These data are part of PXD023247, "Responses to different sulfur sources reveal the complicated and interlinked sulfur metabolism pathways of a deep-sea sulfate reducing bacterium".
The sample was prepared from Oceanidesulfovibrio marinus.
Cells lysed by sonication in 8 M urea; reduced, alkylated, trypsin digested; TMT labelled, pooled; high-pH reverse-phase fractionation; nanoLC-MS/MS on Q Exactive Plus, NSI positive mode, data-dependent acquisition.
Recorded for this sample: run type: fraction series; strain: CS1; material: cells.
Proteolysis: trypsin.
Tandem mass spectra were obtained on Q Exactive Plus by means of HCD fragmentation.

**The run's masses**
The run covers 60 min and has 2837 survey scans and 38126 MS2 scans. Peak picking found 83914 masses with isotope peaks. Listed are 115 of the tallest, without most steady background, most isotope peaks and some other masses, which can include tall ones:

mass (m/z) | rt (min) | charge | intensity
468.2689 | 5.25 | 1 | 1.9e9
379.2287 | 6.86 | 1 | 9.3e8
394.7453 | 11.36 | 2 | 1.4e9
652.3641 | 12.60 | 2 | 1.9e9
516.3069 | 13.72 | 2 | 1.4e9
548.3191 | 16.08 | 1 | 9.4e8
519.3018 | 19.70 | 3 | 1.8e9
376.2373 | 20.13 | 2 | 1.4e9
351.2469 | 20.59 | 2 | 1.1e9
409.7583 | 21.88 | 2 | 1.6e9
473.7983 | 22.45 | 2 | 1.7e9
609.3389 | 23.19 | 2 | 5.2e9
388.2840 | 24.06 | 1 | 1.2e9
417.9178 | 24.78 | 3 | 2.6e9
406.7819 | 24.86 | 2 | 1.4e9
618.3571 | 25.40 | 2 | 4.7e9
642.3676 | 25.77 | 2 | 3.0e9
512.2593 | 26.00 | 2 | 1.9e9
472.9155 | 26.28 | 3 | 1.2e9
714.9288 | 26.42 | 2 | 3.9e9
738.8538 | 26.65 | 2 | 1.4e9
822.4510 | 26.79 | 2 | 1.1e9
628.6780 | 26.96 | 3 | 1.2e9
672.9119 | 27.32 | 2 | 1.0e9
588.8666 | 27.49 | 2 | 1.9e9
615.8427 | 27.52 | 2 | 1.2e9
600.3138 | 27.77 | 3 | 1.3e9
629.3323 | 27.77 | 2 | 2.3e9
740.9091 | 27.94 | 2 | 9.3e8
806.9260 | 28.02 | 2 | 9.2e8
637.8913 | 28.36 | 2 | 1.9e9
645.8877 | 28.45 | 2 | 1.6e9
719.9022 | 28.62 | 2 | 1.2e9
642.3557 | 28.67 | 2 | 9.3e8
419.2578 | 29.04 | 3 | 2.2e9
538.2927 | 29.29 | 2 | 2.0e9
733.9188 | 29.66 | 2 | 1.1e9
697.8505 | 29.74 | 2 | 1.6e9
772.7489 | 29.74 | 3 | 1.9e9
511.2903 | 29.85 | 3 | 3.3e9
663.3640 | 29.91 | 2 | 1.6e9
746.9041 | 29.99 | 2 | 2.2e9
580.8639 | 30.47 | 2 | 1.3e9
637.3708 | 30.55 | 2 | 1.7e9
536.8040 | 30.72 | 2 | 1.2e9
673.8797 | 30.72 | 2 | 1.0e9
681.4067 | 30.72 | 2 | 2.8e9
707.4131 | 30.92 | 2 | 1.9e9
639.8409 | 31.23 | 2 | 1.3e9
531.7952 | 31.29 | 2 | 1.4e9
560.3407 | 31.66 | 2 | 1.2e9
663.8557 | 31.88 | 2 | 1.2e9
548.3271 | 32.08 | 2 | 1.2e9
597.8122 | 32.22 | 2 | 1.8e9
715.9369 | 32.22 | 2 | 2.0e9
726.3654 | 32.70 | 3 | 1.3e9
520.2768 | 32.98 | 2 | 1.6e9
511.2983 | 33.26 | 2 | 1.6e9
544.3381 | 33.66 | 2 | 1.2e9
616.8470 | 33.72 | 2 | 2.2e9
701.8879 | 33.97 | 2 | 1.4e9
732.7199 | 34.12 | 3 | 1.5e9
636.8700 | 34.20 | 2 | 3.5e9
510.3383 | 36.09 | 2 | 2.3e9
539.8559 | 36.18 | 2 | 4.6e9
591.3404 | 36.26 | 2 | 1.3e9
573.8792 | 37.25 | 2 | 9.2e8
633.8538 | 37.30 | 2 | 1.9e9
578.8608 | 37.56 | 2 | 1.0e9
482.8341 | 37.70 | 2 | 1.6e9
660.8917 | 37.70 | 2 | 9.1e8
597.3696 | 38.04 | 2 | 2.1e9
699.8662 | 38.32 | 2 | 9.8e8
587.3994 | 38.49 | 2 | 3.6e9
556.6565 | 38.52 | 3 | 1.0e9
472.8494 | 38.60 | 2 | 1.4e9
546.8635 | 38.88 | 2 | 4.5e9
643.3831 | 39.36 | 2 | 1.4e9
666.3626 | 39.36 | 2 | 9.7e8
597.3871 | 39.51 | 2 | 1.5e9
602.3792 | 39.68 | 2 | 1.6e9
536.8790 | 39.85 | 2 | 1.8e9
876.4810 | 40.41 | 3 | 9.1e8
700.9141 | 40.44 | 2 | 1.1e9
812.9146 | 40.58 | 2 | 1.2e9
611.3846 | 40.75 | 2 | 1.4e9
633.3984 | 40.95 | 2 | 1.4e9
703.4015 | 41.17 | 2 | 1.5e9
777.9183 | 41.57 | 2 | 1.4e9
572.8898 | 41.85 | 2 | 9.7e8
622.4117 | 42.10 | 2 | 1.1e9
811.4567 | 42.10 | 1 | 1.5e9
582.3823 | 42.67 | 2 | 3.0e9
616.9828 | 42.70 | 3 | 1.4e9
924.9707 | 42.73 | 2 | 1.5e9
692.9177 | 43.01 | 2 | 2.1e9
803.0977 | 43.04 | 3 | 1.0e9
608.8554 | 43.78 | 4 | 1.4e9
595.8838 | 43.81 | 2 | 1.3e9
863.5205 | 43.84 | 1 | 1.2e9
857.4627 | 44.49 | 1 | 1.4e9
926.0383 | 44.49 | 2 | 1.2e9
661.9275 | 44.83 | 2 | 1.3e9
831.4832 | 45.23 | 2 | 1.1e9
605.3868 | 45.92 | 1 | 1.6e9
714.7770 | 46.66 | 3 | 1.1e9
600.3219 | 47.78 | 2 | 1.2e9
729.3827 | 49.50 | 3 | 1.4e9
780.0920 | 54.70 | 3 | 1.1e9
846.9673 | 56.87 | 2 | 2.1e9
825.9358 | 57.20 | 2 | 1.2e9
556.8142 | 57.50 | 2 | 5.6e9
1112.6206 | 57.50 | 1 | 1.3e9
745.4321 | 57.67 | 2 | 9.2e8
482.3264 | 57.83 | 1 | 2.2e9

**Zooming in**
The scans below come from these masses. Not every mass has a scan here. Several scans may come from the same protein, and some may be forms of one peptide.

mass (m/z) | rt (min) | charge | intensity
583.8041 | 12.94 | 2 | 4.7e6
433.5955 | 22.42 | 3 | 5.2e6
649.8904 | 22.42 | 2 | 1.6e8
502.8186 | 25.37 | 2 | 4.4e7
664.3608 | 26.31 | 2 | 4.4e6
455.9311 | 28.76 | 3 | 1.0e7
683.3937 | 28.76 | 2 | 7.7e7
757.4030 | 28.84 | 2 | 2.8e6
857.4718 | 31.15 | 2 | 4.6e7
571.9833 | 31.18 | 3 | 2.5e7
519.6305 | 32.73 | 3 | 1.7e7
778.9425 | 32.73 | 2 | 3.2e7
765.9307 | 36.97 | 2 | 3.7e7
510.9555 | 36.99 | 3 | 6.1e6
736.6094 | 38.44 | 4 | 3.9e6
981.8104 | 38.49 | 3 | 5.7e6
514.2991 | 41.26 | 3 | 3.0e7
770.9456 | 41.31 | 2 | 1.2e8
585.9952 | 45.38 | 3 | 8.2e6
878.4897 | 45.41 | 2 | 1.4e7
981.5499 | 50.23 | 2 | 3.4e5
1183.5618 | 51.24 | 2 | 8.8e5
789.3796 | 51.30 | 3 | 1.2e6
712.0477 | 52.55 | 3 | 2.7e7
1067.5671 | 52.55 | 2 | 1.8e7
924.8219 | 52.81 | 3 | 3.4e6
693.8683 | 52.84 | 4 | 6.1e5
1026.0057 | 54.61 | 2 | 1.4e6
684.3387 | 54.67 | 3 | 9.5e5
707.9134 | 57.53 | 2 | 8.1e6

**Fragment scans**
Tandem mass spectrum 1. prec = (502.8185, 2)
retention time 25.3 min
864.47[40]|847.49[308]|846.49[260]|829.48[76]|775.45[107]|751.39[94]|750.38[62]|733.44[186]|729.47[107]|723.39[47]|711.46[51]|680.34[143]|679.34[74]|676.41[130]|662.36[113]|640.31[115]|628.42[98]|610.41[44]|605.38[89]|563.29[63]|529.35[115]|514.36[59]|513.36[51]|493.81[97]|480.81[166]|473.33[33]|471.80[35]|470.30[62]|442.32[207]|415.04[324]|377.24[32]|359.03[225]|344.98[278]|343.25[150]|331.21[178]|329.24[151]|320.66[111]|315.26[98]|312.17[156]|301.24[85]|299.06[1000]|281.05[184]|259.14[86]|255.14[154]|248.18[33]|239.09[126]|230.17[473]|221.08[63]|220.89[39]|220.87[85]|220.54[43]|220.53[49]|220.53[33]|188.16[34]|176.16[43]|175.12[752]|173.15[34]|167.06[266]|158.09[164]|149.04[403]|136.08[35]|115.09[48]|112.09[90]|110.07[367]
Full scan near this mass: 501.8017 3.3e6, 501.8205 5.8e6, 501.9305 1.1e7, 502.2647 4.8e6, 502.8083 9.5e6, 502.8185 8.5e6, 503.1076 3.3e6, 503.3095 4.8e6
Explained peaks: R-17 immonium 112.09; y1-17 158.09; y1 175.12; tag ion 230.17; y2-17 259.14; a1 301.24; b1 329.24; b2 442.32; p-18^2 493.81; b3 529.35; b4-18 610.41; b4 628.42; b5-18 711.46; b5 729.47
Candidate peptides:
1. (tmt)-VLSVTTR: secure, 98%
Protein: Transcriptional regulator (DQK91_07960, A0A6P1ZH72)
Likely co-fragmented peptide: (tmt)-FMGNAIHGDVGR/3 at m/z 501.60, with y3 331.21; y6 640.31; b4 679.34; b5 750.38

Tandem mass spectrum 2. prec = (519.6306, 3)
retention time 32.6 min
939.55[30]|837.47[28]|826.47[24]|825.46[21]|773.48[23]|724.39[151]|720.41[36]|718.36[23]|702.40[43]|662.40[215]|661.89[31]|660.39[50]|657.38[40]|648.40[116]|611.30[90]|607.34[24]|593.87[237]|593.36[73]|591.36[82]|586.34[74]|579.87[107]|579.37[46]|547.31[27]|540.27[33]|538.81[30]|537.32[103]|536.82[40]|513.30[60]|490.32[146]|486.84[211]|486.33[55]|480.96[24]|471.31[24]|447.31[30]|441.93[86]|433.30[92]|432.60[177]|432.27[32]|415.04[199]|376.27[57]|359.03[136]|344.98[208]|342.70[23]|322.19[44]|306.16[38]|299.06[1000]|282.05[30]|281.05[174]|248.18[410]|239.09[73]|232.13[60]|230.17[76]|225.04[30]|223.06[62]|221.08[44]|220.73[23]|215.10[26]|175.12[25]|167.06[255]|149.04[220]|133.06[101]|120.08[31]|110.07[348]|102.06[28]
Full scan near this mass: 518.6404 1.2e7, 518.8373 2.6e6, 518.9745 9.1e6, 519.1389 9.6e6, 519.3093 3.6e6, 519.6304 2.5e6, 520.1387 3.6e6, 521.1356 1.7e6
Explained peaks: E immonium 102.06; tag ion 230.17; y1 376.27; y2 433.30; y3 490.32; b2 540.27; b3-64 547.31; y4 591.36; b3 611.30; b4-64 660.39; y5-18 702.40; y5 720.41; b4 724.39; b5-64 773.48; b5 837.47
Candidate peptides:
1. (tmt)-M(ox)YAIIETGGK(tmt): probable, 90%
Protein: Large ribosomal subunit protein bL21 (rplU, A0A6P1ZKK3)

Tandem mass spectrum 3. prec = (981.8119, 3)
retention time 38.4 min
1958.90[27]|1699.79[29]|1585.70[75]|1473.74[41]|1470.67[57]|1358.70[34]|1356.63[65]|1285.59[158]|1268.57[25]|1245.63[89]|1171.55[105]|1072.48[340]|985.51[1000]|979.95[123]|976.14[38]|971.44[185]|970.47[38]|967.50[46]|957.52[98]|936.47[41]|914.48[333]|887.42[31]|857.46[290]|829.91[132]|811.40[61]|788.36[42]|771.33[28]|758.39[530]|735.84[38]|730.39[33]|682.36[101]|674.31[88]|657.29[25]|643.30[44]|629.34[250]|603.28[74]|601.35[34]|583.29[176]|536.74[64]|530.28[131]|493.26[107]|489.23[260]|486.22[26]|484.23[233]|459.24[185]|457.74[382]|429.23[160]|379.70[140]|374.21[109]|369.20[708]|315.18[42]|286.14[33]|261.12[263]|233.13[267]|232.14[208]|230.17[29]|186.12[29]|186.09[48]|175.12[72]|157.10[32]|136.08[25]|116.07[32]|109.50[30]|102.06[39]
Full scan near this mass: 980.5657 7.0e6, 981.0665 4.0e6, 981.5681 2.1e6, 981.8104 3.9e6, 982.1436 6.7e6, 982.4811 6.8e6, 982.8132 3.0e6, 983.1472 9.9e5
Explained peaks: E immonium 102.06; Y immonium 136.08; VG internal 157.10; y1 175.12; NA internal 186.09; tag ion 230.17; y2 232.14; PY-28 internal 233.13; PY internal 261.12; DAV internal 286.14; y3 369.20; PYL internal 374.21; b3 459.24; y4 484.23; y8^2 486.22; PYLD internal 489.23; b4 530.28; y9^2 536.74; y5 583.29; a5 601.35; PYLDN internal 603.28; b5 629.34; y11^2 643.30; PYLDNA internal 674.31; y6 682.36; a6 730.39; y13^2 735.84; b6 758.39; y7 811.40; b7 857.46; b8 914.48; a9 957.52; b9-18 967.50; y8 971.44; p-17^3 976.14; y17^2 979.95; b9 985.51; y9 1072.48; y10 1171.55; b11 1245.63; y11-17 1268.57; y11 1285.59; y12 1356.63; b12 1358.70; y13 1470.67; b13 1473.74; y14 1585.70; y17 1958.90
Candidate peptides:
1. (tmt)-GGDAVEVGAPYLDNANVTC(cam)EVVDHGR: secure, 99%
Protein: Large ribosomal subunit protein bL21 (rplU, A0A6P1ZKK3)

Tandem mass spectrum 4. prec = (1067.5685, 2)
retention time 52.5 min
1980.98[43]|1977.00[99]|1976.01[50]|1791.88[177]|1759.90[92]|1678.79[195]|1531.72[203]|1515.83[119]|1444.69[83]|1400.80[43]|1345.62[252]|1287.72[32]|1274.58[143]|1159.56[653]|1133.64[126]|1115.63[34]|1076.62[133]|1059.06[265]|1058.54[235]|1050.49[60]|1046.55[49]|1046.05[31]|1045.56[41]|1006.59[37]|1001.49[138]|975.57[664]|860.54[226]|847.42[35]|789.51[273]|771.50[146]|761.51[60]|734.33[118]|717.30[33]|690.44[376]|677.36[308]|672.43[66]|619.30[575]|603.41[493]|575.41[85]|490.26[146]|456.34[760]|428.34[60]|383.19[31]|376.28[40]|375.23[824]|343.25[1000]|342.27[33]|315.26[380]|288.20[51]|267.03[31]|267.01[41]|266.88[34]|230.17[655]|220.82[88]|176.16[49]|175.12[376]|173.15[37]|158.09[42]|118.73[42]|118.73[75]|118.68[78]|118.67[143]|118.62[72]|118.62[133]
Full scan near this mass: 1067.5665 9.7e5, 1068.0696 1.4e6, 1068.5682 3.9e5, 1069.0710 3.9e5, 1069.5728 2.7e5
Explained peaks: y1-17 158.09; y1 175.12; tag ion 230.17; y2 288.20; a1 315.26; b1 343.25; y3 375.23; PGID internal 383.19; a2 428.34; b2 456.34; y4 490.26; a3 575.41; b3 603.41; y5 619.30; b4-18 672.43; b4 690.44; y6-17 717.30; y6 734.33; a5 761.51; b5-18 771.50; b5 789.51; y7 847.42; b6 860.54; b7 975.57; y9 1001.49; p-17^2 1059.06; b8 1076.62; b9-18 1115.63; b9 1133.64; y11 1159.56; y12 1274.58; b11 1287.72; y13 1345.62; b12 1400.80; y14 1444.69; b13 1515.83; y15 1531.72; y16 1678.79; b15 1759.90; y17 1791.88
Candidate peptides:
1. (tmt)-ILFSVADTGPGIDEDSLR: secure, 99%
Protein: histidine kinase (DQK91_03960, A0A6P1ZL53)

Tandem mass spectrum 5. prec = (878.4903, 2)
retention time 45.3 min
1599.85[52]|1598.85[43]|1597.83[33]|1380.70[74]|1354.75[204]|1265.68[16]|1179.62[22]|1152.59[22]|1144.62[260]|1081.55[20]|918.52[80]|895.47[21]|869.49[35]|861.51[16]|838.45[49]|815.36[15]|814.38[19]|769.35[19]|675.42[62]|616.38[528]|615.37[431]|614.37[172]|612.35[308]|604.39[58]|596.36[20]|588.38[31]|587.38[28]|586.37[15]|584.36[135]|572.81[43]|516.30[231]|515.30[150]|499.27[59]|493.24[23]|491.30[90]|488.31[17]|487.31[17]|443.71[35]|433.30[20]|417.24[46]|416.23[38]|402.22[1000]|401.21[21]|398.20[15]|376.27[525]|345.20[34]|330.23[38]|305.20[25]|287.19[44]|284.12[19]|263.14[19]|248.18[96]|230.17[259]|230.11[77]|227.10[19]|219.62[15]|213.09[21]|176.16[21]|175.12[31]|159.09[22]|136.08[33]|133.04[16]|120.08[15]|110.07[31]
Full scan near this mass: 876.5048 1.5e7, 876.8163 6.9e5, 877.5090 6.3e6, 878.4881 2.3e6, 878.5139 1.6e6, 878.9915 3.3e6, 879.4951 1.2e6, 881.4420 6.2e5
Explained peaks: W immonium 159.09; DP internal 213.09; PE internal 227.10; tag ion 230.17; PEG internal 284.12; b1 287.19; y1 376.27; b2 402.22; y2 491.30; b3 499.27; y8^2 572.81; a4 584.36; y3-18 586.37; y3 604.39; b4 612.35; y4 675.42; b6 838.45; p-18^2 869.49; b7 895.47; y6 918.52; b8 1081.55; y8 1144.62; b9 1152.59; b10 1265.68; y10 1354.75; b11 1380.70
Candidate peptides:
1. (tmt)-GDPIPEGWALDK(tmt): secure, 99%
Protein: Ldh family oxidoreductase (DQK91_15650, A0A6P1ZEJ5)

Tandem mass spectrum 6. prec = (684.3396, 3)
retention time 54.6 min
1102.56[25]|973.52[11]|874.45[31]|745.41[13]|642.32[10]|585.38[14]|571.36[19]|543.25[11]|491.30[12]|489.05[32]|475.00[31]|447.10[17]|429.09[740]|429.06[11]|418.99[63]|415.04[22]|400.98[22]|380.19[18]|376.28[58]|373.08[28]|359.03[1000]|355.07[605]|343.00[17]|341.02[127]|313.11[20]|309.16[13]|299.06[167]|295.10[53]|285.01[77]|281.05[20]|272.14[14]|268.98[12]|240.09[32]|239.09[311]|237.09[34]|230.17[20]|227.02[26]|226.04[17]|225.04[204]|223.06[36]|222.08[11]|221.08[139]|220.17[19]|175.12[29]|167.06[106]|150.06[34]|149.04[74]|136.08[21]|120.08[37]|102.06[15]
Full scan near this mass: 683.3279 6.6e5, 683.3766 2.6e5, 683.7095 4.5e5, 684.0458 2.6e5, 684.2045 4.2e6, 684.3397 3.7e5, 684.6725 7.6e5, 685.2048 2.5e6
Explained peaks: E immonium 102.06; Y immonium 136.08; y1 150.06; tag ion 230.17; y2 237.09; b4 745.41; b5 874.45; b6 973.52; b7 1102.56
Candidate peptides:
1. (tmt)-ISWEEVEPPNAYVASM: probable, 85%
Protein: Chemotaxis protein CheV (E8L03_12295, A0ABX6NHC1)

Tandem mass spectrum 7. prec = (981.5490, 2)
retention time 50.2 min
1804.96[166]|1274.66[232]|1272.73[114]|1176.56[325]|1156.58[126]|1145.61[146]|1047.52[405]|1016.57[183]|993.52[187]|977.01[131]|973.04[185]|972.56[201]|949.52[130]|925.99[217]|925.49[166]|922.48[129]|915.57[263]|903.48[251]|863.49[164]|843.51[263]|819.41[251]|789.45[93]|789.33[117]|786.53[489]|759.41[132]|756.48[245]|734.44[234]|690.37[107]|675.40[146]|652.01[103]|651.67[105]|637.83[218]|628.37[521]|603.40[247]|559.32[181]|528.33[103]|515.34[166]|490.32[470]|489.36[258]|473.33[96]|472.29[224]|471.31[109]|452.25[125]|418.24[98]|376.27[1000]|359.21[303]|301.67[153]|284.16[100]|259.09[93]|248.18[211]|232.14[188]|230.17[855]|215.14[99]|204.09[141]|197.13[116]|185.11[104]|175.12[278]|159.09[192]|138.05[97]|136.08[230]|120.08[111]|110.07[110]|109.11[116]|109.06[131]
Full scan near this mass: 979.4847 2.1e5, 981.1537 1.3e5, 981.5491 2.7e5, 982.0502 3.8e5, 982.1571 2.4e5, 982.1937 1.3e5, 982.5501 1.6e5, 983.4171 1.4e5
Explained peaks: tag ion 230.17; b1 359.21; y1 376.27; b2 472.29; y2 489.36; b3 559.32; b4 690.37; y5 786.53; b5 819.41; y6 915.57; p-17^2 973.04; b7 1047.52; b8 1176.56; y9 1272.73
Candidate peptides:
1. (tmt)-ELSMELDEPSLLK(tmt): secure, 99%
Protein: Response regulator (E8L03_20645, A0ABX6NLR5)

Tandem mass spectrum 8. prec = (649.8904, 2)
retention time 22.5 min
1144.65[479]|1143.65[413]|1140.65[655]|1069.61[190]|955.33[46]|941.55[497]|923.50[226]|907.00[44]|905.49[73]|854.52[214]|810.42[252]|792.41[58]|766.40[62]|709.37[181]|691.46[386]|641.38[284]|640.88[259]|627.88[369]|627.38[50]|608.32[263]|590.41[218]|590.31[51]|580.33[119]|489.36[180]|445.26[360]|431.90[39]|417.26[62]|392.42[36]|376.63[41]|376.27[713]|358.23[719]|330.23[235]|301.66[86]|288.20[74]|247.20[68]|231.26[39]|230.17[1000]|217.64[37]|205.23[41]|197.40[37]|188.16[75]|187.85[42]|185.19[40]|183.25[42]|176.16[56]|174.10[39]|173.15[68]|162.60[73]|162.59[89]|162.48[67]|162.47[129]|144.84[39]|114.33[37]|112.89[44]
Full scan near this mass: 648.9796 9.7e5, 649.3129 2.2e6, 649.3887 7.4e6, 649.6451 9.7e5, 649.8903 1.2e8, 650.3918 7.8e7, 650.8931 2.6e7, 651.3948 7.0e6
Explained peaks: tag ion 230.17; a1 330.23; b1 358.23; y1 376.27; a2 417.26; b2 445.26; y2 489.36; a3 580.33; b3-18 590.31; y3 590.41; b3 608.32; p-18^2 640.88; p-17^2 641.38; y4 691.46; b4 709.37; b5-18 792.41; b5 810.42; y5 854.52; b6-18 905.49; b6 923.50; y6 941.55
Candidate peptides:
1. (tmt)-QSYTTIK(tmt): secure, 99%
Protein: Large ribosomal subunit protein bL21 (rplU, A0A6P1ZKK3)

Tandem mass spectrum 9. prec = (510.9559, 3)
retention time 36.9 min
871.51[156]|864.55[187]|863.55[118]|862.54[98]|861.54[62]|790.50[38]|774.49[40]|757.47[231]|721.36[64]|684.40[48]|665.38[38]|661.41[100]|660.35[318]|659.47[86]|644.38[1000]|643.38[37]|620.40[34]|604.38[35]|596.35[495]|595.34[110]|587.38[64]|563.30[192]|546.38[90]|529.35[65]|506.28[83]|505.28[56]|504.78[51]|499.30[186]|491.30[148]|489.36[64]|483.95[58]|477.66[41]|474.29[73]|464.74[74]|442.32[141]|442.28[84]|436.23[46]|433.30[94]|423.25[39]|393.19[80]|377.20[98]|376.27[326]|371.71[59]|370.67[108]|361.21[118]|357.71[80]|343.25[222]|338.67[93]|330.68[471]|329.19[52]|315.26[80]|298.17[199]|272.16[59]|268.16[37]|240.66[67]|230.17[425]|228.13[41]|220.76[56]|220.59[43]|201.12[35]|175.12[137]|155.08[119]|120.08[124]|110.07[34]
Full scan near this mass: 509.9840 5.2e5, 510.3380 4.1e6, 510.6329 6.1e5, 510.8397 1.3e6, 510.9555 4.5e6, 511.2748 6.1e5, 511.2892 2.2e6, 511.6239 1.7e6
Explained peaks: y1 175.12; tag ion 230.17; PGL internal 268.16; a1 315.26; y3-64 329.19; y6^2 330.68; b1 343.25; y3 393.19; y4-64 442.28; b2 442.32; y5-64 499.30; p-17^3 505.28; y4 506.28; b3 529.35; y5 563.30; y6-64 596.35; b4 644.38; y6 660.35; b5 757.47; b6 871.51
Candidate peptides:
1. (tmt)-IVSDLNPGLAM(ox)R: secure, 99%
Protein: Chemotaxis protein CheV (E8L03_12295, A0ABX6NHC1)

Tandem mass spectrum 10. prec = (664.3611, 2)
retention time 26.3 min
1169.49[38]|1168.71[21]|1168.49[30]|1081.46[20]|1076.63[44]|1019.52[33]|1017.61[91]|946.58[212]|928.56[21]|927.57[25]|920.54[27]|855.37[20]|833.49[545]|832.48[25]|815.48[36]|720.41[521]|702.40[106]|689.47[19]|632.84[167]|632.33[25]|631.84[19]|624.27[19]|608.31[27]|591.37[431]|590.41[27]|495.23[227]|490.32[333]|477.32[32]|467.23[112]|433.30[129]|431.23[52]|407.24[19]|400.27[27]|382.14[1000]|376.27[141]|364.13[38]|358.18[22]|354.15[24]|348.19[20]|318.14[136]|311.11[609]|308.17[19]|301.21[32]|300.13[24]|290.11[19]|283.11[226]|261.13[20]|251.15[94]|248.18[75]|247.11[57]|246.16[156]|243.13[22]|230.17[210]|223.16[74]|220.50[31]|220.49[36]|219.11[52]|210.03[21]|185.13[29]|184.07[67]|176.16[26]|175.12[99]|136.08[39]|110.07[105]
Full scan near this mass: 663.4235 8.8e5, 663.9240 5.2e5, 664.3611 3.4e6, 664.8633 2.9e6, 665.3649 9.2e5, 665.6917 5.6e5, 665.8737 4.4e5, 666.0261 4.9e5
Against scan 2, the neutral mass is about 229.16 Da lighter. Shared peaks include that scan's y1, y2, y3, y4 and y5. Moved by the same mass: scan 2's b2 to 311.11, b3 to 382.14, b4 to 495.23, b5 to 608.31.
Explained peaks: Y immonium 136.08; AI internal 185.13; tag ion 230.17; IE internal 243.13; b2-64 247.11; a2 283.11; b2 311.11; b3-64 318.14; YAI internal 348.19; a3 354.15; b3-18 364.13; y1 376.27; b3 382.14; b4-64 431.23; y2 433.30; a4 467.23; y3 490.32; b4 495.23; y4 591.37; b5 608.31; y5-18 702.40; y5 720.41; y6-18 815.48; y6 833.49; y7-18 928.56; y7 946.58; y8 1017.61
Candidate peptides:
1. M(ox)YAIIETGGK(tmt): secure, 99%
Protein: Large ribosomal subunit protein bL21 (rplU, A0A6P1ZKK3)

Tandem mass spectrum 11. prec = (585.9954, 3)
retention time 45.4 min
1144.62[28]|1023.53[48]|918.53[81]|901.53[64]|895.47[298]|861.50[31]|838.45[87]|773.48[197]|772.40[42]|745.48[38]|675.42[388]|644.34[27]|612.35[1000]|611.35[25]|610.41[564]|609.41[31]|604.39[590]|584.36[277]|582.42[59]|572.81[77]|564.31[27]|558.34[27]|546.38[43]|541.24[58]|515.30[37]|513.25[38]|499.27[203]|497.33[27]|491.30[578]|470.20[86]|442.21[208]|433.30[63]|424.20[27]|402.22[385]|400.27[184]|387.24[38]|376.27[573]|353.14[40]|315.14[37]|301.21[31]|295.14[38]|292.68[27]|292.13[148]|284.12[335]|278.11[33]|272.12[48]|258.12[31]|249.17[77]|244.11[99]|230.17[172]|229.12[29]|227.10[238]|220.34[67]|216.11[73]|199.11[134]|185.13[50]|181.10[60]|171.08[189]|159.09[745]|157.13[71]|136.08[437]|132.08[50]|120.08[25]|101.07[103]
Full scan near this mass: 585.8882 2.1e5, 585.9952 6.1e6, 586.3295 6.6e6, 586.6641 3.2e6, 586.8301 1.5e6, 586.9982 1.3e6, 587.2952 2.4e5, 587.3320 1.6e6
Same neutral mass as scan 5, in a different charge state and at about the same time. The peaks in common include scan 5's b7, y1, y2, y3, y4, y6, y8 and y8^2.
Explained peaks: AL-28 internal 157.13; W immonium 159.09; AL internal 185.13; PE-28 internal 199.11; GW-28 internal 216.11; PE internal 227.10; LD internal 229.12; tag ion 230.17; GW internal 244.11; WA internal 258.12; PEG internal 284.12; GWA internal 315.14; y1 376.27; b2 402.22; PEGW internal 470.20; y2 491.30; b3 499.27; PEGWA internal 541.24; y8^2 572.81; a4 584.36; y3 604.39; b4 612.35; y4 675.42; b6 838.45; y5 861.50; b7 895.47; y6 918.53; y8 1144.62
Candidate peptides:
1. (tmt)-GDPIPEGWALDK(tmt): secure, 99%
Protein: Ldh family oxidoreductase (DQK91_15650, A0A6P1ZEJ5)

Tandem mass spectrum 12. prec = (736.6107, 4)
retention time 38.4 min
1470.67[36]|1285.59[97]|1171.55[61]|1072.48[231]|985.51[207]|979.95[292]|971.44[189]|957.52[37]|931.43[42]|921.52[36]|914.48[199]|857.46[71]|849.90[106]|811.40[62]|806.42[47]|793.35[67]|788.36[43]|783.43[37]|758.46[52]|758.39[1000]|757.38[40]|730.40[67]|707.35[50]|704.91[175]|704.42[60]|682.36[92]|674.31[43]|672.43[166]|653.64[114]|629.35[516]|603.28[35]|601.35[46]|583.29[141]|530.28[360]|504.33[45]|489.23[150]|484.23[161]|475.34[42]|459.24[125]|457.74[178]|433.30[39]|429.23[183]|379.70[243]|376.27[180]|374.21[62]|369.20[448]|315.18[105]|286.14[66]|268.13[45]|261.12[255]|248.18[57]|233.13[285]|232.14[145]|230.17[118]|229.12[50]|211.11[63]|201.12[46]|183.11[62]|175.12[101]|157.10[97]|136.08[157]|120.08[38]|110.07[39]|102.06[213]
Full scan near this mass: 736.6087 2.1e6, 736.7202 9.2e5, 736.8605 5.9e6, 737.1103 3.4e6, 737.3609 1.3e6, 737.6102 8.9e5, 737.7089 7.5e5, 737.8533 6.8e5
Same neutral mass as scan 3, in a different charge state and at about the same time. Shared peaks include scan 3's y6, y7, y8, y9, y10, y11, y13 and y17^2.
Explained peaks: E immonium 102.06; H immonium 110.07; Y immonium 136.08; VG internal 157.10; y1 175.12; VT-18 internal 183.11; VT internal 201.12; VE-18 internal 211.11; VE internal 229.12; tag ion 230.17; y2 232.14; PY-28 internal 233.13; PY internal 261.12; DAV internal 286.14; y3 369.20; PYL internal 374.21; b3 459.24; y4 484.23; PYLD internal 489.23; b4 530.28; y5 583.29; a5 601.35; PYLDN internal 603.28; b5 629.35; y17^3 653.64; PYLDNA internal 674.31; y6 682.36; a6 730.40; b6 758.39; y14^2 793.35; y7 811.40; y15^2 849.90; b7 857.46; b8 914.48; y16^2 931.43; a9 957.52; y8 971.44; y17^2 979.95; b9 985.51; y9 1072.48; y10 1171.55; y11 1285.59; y13 1470.67
Candidate peptides:
1. (tmt)-GGDAVEVGAPYLDNANVTC(cam)EVVDHGR: secure, 99%
Protein: Large ribosomal subunit protein bL21 (rplU, A0A6P1ZKK3)

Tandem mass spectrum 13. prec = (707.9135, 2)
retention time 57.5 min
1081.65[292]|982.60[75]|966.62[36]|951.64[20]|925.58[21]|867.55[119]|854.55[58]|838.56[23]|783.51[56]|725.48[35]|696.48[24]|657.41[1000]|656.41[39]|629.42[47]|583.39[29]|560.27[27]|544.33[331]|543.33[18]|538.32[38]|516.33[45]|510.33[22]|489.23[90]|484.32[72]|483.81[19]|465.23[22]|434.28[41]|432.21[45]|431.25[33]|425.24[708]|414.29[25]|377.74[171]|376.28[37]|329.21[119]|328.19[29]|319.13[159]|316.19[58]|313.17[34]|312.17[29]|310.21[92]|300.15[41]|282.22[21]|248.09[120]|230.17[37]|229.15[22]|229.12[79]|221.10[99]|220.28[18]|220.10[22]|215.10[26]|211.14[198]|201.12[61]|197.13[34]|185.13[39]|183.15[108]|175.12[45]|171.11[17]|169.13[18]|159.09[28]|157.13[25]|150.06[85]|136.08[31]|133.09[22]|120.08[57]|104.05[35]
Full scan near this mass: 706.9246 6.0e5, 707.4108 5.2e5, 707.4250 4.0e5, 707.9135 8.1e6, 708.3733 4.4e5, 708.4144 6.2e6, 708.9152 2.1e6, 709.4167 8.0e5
Explained peaks: M immonium 104.05; y1 150.06; y2 221.10; tag ion 230.17; DLA internal 300.15; PLV internal 310.21; LVD internal 328.19; PLVD internal 425.24; b2 431.25; a3 516.33; PLVDL internal 538.32; b3 544.33; a4 629.42; b4 657.41; b6 867.55; b7 966.62; b8 1081.65
Candidate peptides:
1. (tmt)-SNIIPLVDLAM: secure, 99%
Protein: Chemotaxis protein CheV (E8L03_12295, A0ABX6NHC1)

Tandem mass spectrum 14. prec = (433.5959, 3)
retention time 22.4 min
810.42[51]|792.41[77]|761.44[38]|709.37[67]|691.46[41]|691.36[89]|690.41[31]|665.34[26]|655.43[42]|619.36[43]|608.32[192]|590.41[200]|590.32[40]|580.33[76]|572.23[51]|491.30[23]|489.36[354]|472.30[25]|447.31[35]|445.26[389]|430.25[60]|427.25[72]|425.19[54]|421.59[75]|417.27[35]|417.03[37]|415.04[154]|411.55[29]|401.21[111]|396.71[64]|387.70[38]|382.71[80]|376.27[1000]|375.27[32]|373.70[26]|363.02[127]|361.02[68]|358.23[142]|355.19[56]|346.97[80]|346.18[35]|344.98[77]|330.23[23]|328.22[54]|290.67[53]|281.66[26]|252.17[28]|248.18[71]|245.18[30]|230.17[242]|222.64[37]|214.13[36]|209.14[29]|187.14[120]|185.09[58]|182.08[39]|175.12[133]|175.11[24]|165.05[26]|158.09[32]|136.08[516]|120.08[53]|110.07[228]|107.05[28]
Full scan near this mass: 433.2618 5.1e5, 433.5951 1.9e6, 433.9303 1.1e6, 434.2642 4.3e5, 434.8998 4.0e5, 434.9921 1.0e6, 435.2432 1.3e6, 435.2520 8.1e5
Same neutral mass as scan 8, at another charge and at about the same time. Recurring here: scan 8's b2, b3, b4, b5, y1, y2, y3 and y4.
Explained peaks: Y immonium 136.08; tag ion 230.17; y2^2 245.18; a1 330.23; b1 358.23; y1 376.27; a2 417.27; b2-18 427.25; b2 445.26; y2 489.36; a3 580.33; b3-18 590.32; y3 590.41; b3 608.32; b4-18 691.36; y4 691.46; b4 709.37; b5-18 792.41; b5 810.42
Candidate peptides:
1. (tmt)-QSYTTIK(tmt): secure, 99%
Protein: Large ribosomal subunit protein bL21 (rplU, A0A6P1ZKK3)
Likely co-fragmented peptide: (tmt)-ELFAAHPER/3 at m/z 433.57, with y1 175.12; y3 401.21; b2 472.30; b3 619.36; b4 690.41; b5 761.44

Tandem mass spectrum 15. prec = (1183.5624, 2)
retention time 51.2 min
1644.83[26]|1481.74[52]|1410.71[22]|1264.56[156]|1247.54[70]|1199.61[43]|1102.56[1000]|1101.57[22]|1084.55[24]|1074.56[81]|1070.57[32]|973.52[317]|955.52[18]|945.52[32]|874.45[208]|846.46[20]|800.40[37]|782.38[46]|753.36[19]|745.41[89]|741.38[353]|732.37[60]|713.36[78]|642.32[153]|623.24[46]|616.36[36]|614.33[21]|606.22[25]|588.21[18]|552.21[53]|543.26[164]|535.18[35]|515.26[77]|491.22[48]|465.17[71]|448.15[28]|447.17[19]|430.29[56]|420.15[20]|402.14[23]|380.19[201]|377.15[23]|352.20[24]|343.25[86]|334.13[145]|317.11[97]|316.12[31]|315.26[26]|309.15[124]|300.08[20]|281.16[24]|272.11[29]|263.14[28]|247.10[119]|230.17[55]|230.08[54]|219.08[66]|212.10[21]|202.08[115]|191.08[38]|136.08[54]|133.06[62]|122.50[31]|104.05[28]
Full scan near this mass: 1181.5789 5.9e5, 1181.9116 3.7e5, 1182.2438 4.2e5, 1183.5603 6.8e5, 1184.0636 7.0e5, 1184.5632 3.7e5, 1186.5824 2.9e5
Against scan 6, the neutral mass is about 315.11 Da heavier. Recurring here: scan 6's b4, b5, b6 and b7. Shifted by that mass: that scan's y1 to 465.17 (y4 here), y2 to 552.21 (y5 here).
Explained peaks: M immonium 104.05; y1 133.06; Y immonium 136.08; SM-28 internal 191.08; SN internal 202.08; PN internal 212.10; SM internal 219.08; y2-17 230.08; tag ion 230.17; y2 247.10; YV internal 263.14; PPN internal 309.15; a1 315.26; y3-18 316.12; y3-17 317.11; y3 334.13; b1 343.25; ASMS internal 377.15; PPNA internal 380.19; SMSN internal 420.15; b2 430.29; y4-18 447.17; y4-17 448.15; y4 465.17; y5-17 535.18; PPNAY internal 543.26; y5 552.21; y6-17 606.22; b3 616.36; y6 623.24; PPNAYV internal 642.32; b4 745.41; a5 846.46; b5 874.45; a6 945.52; b6-18 955.52; b6 973.52; a7 1074.56; b7-18 1084.55; b7 1102.56; b8 1199.61; y12-17 1247.54; y12 1264.56; b10 1410.71; b11 1481.74
Candidate peptides:
1. (tmt)-ISWEEVEPPNAYVASMSNN: secure, 99%
Protein: Chemotaxis protein CheV (E8L03_12295, A0ABX6NHC1)

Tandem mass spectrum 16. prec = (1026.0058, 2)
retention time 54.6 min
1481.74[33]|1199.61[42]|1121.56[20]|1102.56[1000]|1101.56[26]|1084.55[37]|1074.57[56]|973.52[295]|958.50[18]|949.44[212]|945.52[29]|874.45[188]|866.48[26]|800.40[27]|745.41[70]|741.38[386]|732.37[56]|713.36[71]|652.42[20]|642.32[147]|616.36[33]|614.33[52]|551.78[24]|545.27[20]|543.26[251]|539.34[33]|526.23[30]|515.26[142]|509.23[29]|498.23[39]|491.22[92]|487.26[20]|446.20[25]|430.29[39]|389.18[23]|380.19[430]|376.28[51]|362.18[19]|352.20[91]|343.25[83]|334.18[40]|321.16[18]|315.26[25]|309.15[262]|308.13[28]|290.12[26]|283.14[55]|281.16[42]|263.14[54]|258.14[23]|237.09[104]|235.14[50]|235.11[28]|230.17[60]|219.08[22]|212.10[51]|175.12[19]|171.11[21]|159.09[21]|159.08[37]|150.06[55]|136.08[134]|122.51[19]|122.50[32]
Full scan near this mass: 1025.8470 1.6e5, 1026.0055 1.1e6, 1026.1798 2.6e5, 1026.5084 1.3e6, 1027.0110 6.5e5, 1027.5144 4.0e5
Same neutral mass as scan 6, at another charge and at about the same time. The peaks in common include that scan's b4, b5, b6, b7, y1 and y2.
Explained peaks: Y immonium 136.08; y1 150.06; AS internal 159.08; W immonium 159.09; VA internal 171.11; PN internal 212.10; y2-18 219.08; tag ion 230.17; AY internal 235.11; YV-28 internal 235.14; y2 237.09; VAS internal 258.14; YV internal 263.14; PNA internal 283.14; y3-18 290.12; y3 308.13; PPN internal 309.15; a1 315.26; AYV internal 334.18; b1 343.25; PPNA internal 380.19; y4-18 389.18; b2 430.29; PNAY internal 446.20; PPNAY internal 543.26; PNAYV internal 545.27; b3 616.36; PPNAYV internal 642.32; b4 745.41; b5 874.45; a6 945.52; y9 949.44; b6 973.52; a7 1074.57; b7-18 1084.55; b7 1102.56; b8 1199.61; b11 1481.74
Candidate peptides:
1. (tmt)-ISWEEVEPPNAYVASM: secure, 99%
Protein: Chemotaxis protein CheV (E8L03_12295, A0ABX6NHC1)

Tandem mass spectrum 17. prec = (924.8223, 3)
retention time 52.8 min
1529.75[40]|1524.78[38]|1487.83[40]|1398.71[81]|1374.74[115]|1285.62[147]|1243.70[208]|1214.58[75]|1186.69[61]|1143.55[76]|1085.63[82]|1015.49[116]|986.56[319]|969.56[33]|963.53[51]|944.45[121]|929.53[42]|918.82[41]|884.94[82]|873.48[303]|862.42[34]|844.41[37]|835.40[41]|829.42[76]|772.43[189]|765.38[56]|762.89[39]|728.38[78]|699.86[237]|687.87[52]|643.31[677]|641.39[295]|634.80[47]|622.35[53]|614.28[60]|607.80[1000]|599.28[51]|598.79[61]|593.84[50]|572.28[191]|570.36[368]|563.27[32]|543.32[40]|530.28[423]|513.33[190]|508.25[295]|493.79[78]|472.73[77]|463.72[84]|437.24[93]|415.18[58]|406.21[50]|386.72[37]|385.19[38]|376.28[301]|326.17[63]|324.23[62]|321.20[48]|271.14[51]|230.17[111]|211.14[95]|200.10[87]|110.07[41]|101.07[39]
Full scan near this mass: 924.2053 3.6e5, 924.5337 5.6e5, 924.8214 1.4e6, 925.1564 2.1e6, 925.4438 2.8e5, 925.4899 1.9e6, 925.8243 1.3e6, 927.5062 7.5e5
Explained peaks: Q immonium 101.07; H immonium 110.07; AQ internal 200.10; tag ion 230.17; AQA internal 271.14; y4^2 321.20; y1 376.28; y5^2 386.72; PTTD internal 415.18; y6^2 437.24; y7^2 493.79; y2 513.33; b3 530.28; y8^2 543.32; y3 570.36; y9^2 593.84; PTTDAQ internal 614.28; y10^2 622.35; y4 641.39; y11^2 687.87; b5 728.38; y5 772.43; b6 829.42; y6 873.48; p-18^3 918.82; b7 944.45; y7 986.56; b8 1015.49; y8 1085.63; b9 1143.55; y9 1186.69; b10 1214.58; y10 1243.70; b11 1285.62; y11 1374.74; b12 1398.71; y12 1487.83; b13 1529.75
Candidate peptides:
1. (tmt)-NGEPTTDAQAALMGTVLTMAGHK(tmt): secure, 99%
Protein: Ldh family oxidoreductase (DQK91_15650, A0A6P1ZEJ5)

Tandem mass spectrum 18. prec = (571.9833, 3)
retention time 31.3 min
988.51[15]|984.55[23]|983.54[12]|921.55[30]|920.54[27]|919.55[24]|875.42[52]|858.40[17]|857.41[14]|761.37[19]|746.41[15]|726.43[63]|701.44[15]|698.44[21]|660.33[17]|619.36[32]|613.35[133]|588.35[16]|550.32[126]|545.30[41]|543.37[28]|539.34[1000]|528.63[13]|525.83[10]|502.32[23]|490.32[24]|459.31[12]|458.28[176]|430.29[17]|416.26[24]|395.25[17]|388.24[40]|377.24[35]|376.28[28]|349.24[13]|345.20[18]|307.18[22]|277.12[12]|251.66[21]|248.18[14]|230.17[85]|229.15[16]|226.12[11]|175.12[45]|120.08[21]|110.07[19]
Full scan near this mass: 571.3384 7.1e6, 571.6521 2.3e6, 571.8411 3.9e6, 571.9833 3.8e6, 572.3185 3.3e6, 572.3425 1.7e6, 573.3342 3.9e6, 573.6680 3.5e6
Explained peaks: y1 175.12; tag ion 230.17; b2 388.24; y4 416.26; y5 545.30; b4 613.35; y6 660.33; a5 698.44; b5 726.43; y7 761.37; y8-18 857.41; y8-17 858.40; y8 875.42; y9 988.51
Candidate peptides:
1. (tmt)-GTPQIINTDEGALR: secure, 99%
Protein: histidine kinase (DQK91_03960, A0A6P1ZL53)

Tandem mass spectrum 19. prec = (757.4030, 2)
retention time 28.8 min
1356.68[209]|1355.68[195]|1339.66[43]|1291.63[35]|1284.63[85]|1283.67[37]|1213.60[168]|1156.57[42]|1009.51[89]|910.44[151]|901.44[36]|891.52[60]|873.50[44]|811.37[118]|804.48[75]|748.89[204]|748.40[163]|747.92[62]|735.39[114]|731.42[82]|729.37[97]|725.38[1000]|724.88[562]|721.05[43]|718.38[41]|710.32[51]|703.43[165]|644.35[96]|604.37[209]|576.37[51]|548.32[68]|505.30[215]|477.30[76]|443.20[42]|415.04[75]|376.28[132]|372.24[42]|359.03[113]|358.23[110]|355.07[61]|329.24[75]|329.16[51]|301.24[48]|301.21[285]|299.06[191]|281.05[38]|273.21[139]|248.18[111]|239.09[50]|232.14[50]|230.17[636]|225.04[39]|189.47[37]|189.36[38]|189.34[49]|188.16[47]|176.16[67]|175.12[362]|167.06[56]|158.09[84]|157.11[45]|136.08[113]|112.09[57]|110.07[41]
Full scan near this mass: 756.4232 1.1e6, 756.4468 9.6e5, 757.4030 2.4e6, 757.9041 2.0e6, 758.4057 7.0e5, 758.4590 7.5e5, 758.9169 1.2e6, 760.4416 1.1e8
Explained peaks: R-17 immonium 112.09; Y immonium 136.08; y1-18 157.11; y1-17 158.09; y1 175.12; tag ion 230.17; y2 232.14; a1 273.21; b1 301.21; y3-17 329.16; b2 358.23; y4-17 443.20; a3 477.30; b3 505.30; a4 576.37; b4 604.37; b5 703.43; y6 710.32; p-18^2 748.40; p-17^2 748.89; b6 804.48; y7 811.37; b7-18 873.50; b7 891.52; y8 910.44; y9 1009.51; y10 1156.57; y11 1213.60
Candidate peptides:
1. (tmt)-AGFVVTSYNNGR: secure, 99%
Protein: Chemotaxis protein CheV (E8L03_12295, A0ABX6NHC1)

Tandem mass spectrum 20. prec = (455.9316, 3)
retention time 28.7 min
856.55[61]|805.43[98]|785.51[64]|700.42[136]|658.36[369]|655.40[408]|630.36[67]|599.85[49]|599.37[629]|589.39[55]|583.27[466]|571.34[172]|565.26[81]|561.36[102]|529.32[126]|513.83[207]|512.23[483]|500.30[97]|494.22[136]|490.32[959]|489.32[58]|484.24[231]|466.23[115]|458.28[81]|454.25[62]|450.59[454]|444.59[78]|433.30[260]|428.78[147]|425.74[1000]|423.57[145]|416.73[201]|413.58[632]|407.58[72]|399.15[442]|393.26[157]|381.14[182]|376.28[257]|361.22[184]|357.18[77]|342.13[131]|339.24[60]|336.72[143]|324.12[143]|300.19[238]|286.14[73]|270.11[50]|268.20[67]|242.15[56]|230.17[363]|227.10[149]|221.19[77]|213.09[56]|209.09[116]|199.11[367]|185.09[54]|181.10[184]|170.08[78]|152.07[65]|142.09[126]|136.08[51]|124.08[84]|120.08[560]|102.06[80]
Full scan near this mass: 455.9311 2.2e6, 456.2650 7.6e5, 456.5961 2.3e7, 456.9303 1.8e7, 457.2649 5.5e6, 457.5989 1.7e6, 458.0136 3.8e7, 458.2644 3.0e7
Explained peaks: E immonium 102.06; F immonium 120.08; tag ion 230.17; y1 376.28; b2 458.28; y2 490.32; b3 529.32; y3 561.36; a4 630.36; b4 658.36; b5 805.43
Candidate peptides:
1. (tmt)-VEAEFANK(tmt): probable, 85%
Protein: histidine kinase (DQK91_03960, A0A6P1ZL53)

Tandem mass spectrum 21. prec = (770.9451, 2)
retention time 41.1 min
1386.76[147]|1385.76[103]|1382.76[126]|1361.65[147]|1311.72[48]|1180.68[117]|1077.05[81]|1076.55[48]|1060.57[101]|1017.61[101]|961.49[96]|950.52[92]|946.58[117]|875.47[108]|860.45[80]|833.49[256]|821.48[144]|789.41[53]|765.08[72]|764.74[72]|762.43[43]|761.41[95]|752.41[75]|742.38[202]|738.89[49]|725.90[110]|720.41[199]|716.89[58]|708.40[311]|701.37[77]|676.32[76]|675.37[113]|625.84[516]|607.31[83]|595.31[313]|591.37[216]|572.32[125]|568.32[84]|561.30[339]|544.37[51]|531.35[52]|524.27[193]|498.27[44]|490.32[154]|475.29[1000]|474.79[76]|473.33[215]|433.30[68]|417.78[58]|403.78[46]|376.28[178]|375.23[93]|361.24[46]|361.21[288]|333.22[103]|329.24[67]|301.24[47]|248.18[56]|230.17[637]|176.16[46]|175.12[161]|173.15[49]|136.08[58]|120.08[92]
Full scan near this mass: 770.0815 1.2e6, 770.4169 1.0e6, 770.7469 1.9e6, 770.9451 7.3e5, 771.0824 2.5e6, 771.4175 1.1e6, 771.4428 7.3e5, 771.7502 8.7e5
Compared with scan 2, the neutral mass is about 15.99 Da lighter. Shared peaks include scan 2's y1, y2, y3, y4 and y5. Moved by the same mass: scan 2's b2 to 524.27, b3 to 595.31, b4 to 708.40, b5 to 821.48.
Explained peaks: Y immonium 136.08; tag ion 230.17; a1 333.22; b1 361.21; y1 376.28; y2 433.30; y3 490.32; b2 524.27; y4 591.37; b3 595.31; b4 708.40; y5 720.41; p-17^2 762.43; b5 821.48; y6 833.49; y7 946.58; b6 950.52; y8 1017.61; y9 1180.68
Candidate peptides:
1. (tmt)-MYAIIETGGK(tmt): secure, 99%
Protein: Large ribosomal subunit protein bL21 (rplU, A0A6P1ZKK3)

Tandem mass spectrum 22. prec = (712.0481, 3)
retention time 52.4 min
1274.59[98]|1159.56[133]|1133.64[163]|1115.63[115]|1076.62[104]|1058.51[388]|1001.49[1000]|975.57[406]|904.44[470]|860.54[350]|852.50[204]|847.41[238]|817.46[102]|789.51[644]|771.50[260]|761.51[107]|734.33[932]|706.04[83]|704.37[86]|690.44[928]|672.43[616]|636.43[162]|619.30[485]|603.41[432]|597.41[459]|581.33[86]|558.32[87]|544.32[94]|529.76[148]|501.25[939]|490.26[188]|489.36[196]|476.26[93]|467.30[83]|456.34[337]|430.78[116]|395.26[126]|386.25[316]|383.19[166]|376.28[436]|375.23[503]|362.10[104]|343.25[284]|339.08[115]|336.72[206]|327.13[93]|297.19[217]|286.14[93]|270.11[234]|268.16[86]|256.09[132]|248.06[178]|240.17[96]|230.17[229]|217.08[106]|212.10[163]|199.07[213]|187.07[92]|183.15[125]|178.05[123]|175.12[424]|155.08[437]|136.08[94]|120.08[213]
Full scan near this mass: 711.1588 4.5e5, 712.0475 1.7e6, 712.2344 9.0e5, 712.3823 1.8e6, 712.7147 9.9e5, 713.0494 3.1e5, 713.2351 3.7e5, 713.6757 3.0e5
Same neutral mass as scan 4, in a different charge state and at about the same time. The peaks in common include that scan's y3, y4, y5, y6, y7, y9, y11 and y12.
Explained peaks: F immonium 120.08; GP internal 155.08; y1 175.12; AD internal 187.07; DT-18 internal 199.07; GPG internal 212.10; DT internal 217.08; tag ion 230.17; PGI internal 268.16; VAD internal 286.14; b1 343.25; y3 375.23; PGID internal 383.19; b2 456.34; y4 490.26; y9^2 501.25; y10^2 529.76; b3 603.41; y5 619.30; b4-18 672.43; b4 690.44; p-18^3 706.04; y6 734.33; a5 761.51; b5-18 771.50; b5 789.51; y7 847.41; b6 860.54; y8 904.44; b7 975.57; y9 1001.49; y10 1058.51; b8 1076.62; b9-18 1115.63; b9 1133.64; y11 1159.56; y12 1274.59
Candidate peptides:
1. (tmt)-ILFSVADTGPGIDEDSLR: secure, 99%
Protein: histidine kinase (DQK91_03960, A0A6P1ZL53)

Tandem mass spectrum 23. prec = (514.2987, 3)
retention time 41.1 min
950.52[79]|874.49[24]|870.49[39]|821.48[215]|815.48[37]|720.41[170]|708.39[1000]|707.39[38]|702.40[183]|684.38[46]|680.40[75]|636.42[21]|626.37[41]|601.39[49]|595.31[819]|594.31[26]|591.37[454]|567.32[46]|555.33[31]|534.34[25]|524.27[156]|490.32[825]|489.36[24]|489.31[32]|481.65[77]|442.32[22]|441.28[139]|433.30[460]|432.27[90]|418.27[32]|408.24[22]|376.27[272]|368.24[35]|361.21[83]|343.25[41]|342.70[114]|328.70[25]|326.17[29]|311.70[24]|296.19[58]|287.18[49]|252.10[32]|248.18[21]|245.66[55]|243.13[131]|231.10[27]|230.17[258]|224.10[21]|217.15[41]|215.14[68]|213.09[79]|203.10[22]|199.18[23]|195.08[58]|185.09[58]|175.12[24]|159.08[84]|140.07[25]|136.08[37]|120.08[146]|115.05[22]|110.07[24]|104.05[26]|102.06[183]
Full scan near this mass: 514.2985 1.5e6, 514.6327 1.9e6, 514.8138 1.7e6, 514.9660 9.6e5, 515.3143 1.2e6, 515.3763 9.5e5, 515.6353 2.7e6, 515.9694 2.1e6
The same neutral mass as scan 21, in a different charge state and at about the same time. Shared peaks include scan 21's b4, b5, b6, y1, y2, y3, y4 and y5.
Explained peaks: E immonium 102.06; M immonium 104.05; GG internal 115.05; Y immonium 136.08; TG internal 159.08; ET-28 internal 203.10; ET-18 internal 213.09; IE-28 internal 215.14; y2^2 217.15; tag ion 230.17; ET internal 231.10; IE internal 243.13; y3^2 245.66; y4-18^2 287.18; y4^2 296.19; b1 361.21; y1 376.27; y6-18^2 408.24; y2 433.30; y3 490.32; b2 524.27; a3 567.32; y4 591.37; b3 595.31; a4 680.40; y5-18 702.40; b4 708.39; y5 720.41; y6-18 815.48; b5 821.48; b6 950.52
Candidate peptides:
1. (tmt)-MYAIIETGGK(tmt): secure, 99%
Protein: Large ribosomal subunit protein bL21 (rplU, A0A6P1ZKK3)

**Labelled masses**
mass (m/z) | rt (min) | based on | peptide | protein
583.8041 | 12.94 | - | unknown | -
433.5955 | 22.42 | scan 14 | (tmt)-QSYTTIK(tmt) | rplU
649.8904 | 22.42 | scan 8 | (tmt)-QSYTTIK(tmt) | rplU
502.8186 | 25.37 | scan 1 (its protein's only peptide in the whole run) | (tmt)-VLSVTTR | Transcriptional regulator (A0A6P1ZH72) (rests on one peptide)
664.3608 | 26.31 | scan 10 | M(ox)YAIIETGGK(tmt) | rplU
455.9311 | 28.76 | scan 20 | (tmt)-VEAEFANK(tmt) | histidine kinase (A0A6P1ZL53)
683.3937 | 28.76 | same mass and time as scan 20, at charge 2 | (tmt)-VEAEFANK(tmt) | histidine kinase (A0A6P1ZL53)
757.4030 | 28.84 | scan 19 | (tmt)-AGFVVTSYNNGR | Chemotaxis protein CheV (A0ABX6NHC1)
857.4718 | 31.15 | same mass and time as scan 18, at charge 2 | (tmt)-GTPQIINTDEGALR | histidine kinase (A0A6P1ZL53)
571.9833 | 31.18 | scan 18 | (tmt)-GTPQIINTDEGALR | histidine kinase (A0A6P1ZL53)
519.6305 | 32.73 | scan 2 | (tmt)-M(ox)YAIIETGGK(tmt) | rplU
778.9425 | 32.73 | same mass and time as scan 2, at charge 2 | (tmt)-M(ox)YAIIETGGK(tmt) | rplU
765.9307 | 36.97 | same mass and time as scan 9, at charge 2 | (tmt)-IVSDLNPGLAM(ox)R | Chemotaxis protein CheV (A0ABX6NHC1)
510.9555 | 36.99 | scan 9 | (tmt)-IVSDLNPGLAM(ox)R | Chemotaxis protein CheV (A0ABX6NHC1)
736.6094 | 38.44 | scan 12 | (tmt)-GGDAVEVGAPYLDNANVTC(cam)EVVDHGR | rplU
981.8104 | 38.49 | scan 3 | (tmt)-GGDAVEVGAPYLDNANVTC(cam)EVVDHGR | rplU
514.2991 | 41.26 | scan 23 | (tmt)-MYAIIETGGK(tmt) | rplU
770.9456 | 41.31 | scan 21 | (tmt)-MYAIIETGGK(tmt) | rplU
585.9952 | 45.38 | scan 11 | (tmt)-GDPIPEGWALDK(tmt) | Ldh family oxidoreductase (A0A6P1ZEJ5)
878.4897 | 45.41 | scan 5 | (tmt)-GDPIPEGWALDK(tmt) | Ldh family oxidoreductase (A0A6P1ZEJ5)
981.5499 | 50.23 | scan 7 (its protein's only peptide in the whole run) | (tmt)-ELSMELDEPSLLK(tmt) | Response regulator (A0ABX6NLR5) (rests on one peptide)
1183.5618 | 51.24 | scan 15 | (tmt)-ISWEEVEPPNAYVASMSNN | Chemotaxis protein CheV (A0ABX6NHC1)
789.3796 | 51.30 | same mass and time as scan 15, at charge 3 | (tmt)-ISWEEVEPPNAYVASMSNN | Chemotaxis protein CheV (A0ABX6NHC1)
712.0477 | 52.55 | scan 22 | (tmt)-ILFSVADTGPGIDEDSLR | histidine kinase (A0A6P1ZL53)
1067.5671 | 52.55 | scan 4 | (tmt)-ILFSVADTGPGIDEDSLR | histidine kinase (A0A6P1ZL53)
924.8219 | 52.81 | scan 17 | (tmt)-NGEPTTDAQAALMGTVLTMAGHK(tmt) | Ldh family oxidoreductase (A0A6P1ZEJ5)
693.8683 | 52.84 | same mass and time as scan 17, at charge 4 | (tmt)-NGEPTTDAQAALMGTVLTMAGHK(tmt) | Ldh family oxidoreductase (A0A6P1ZEJ5)
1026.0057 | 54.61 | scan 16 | (tmt)-ISWEEVEPPNAYVASM | Chemotaxis protein CheV (A0ABX6NHC1)
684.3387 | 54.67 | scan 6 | (tmt)-ISWEEVEPPNAYVASM | Chemotaxis protein CheV (A0ABX6NHC1)
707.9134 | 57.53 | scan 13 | (tmt)-SNIIPLVDLAM | Chemotaxis protein CheV (A0ABX6NHC1)

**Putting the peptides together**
- Scans 2, 3, 8, 10, 12, 14, 21 and 23: 3 peptides of Large ribosomal subunit protein bL21 (rplU, A0A6P1ZKK3). These scans cover residues 1-10, 42-67 and 90-96 of its 101 residues.
- Scans 4, 18, 20 and 22: 3 peptides of histidine kinase (DQK91_03960, A0A6P1ZL53). These scans cover residues 278-285, 391-404 and 439-456 of its 665 residues.
- Scans 5, 11 and 17: 2 peptides of Ldh family oxidoreductase (DQK91_15650, A0A6P1ZEJ5). These scans cover residues 197-231 of its 355 residues.
- Scans 6, 9, 13, 15, 16 and 19: 5 peptides of Chemotaxis protein CheV (E8L03_12295, A0ABX6NHC1). These scans cover residues 73-83, 120-138, 159-170 and 205-216 of its 321 residues.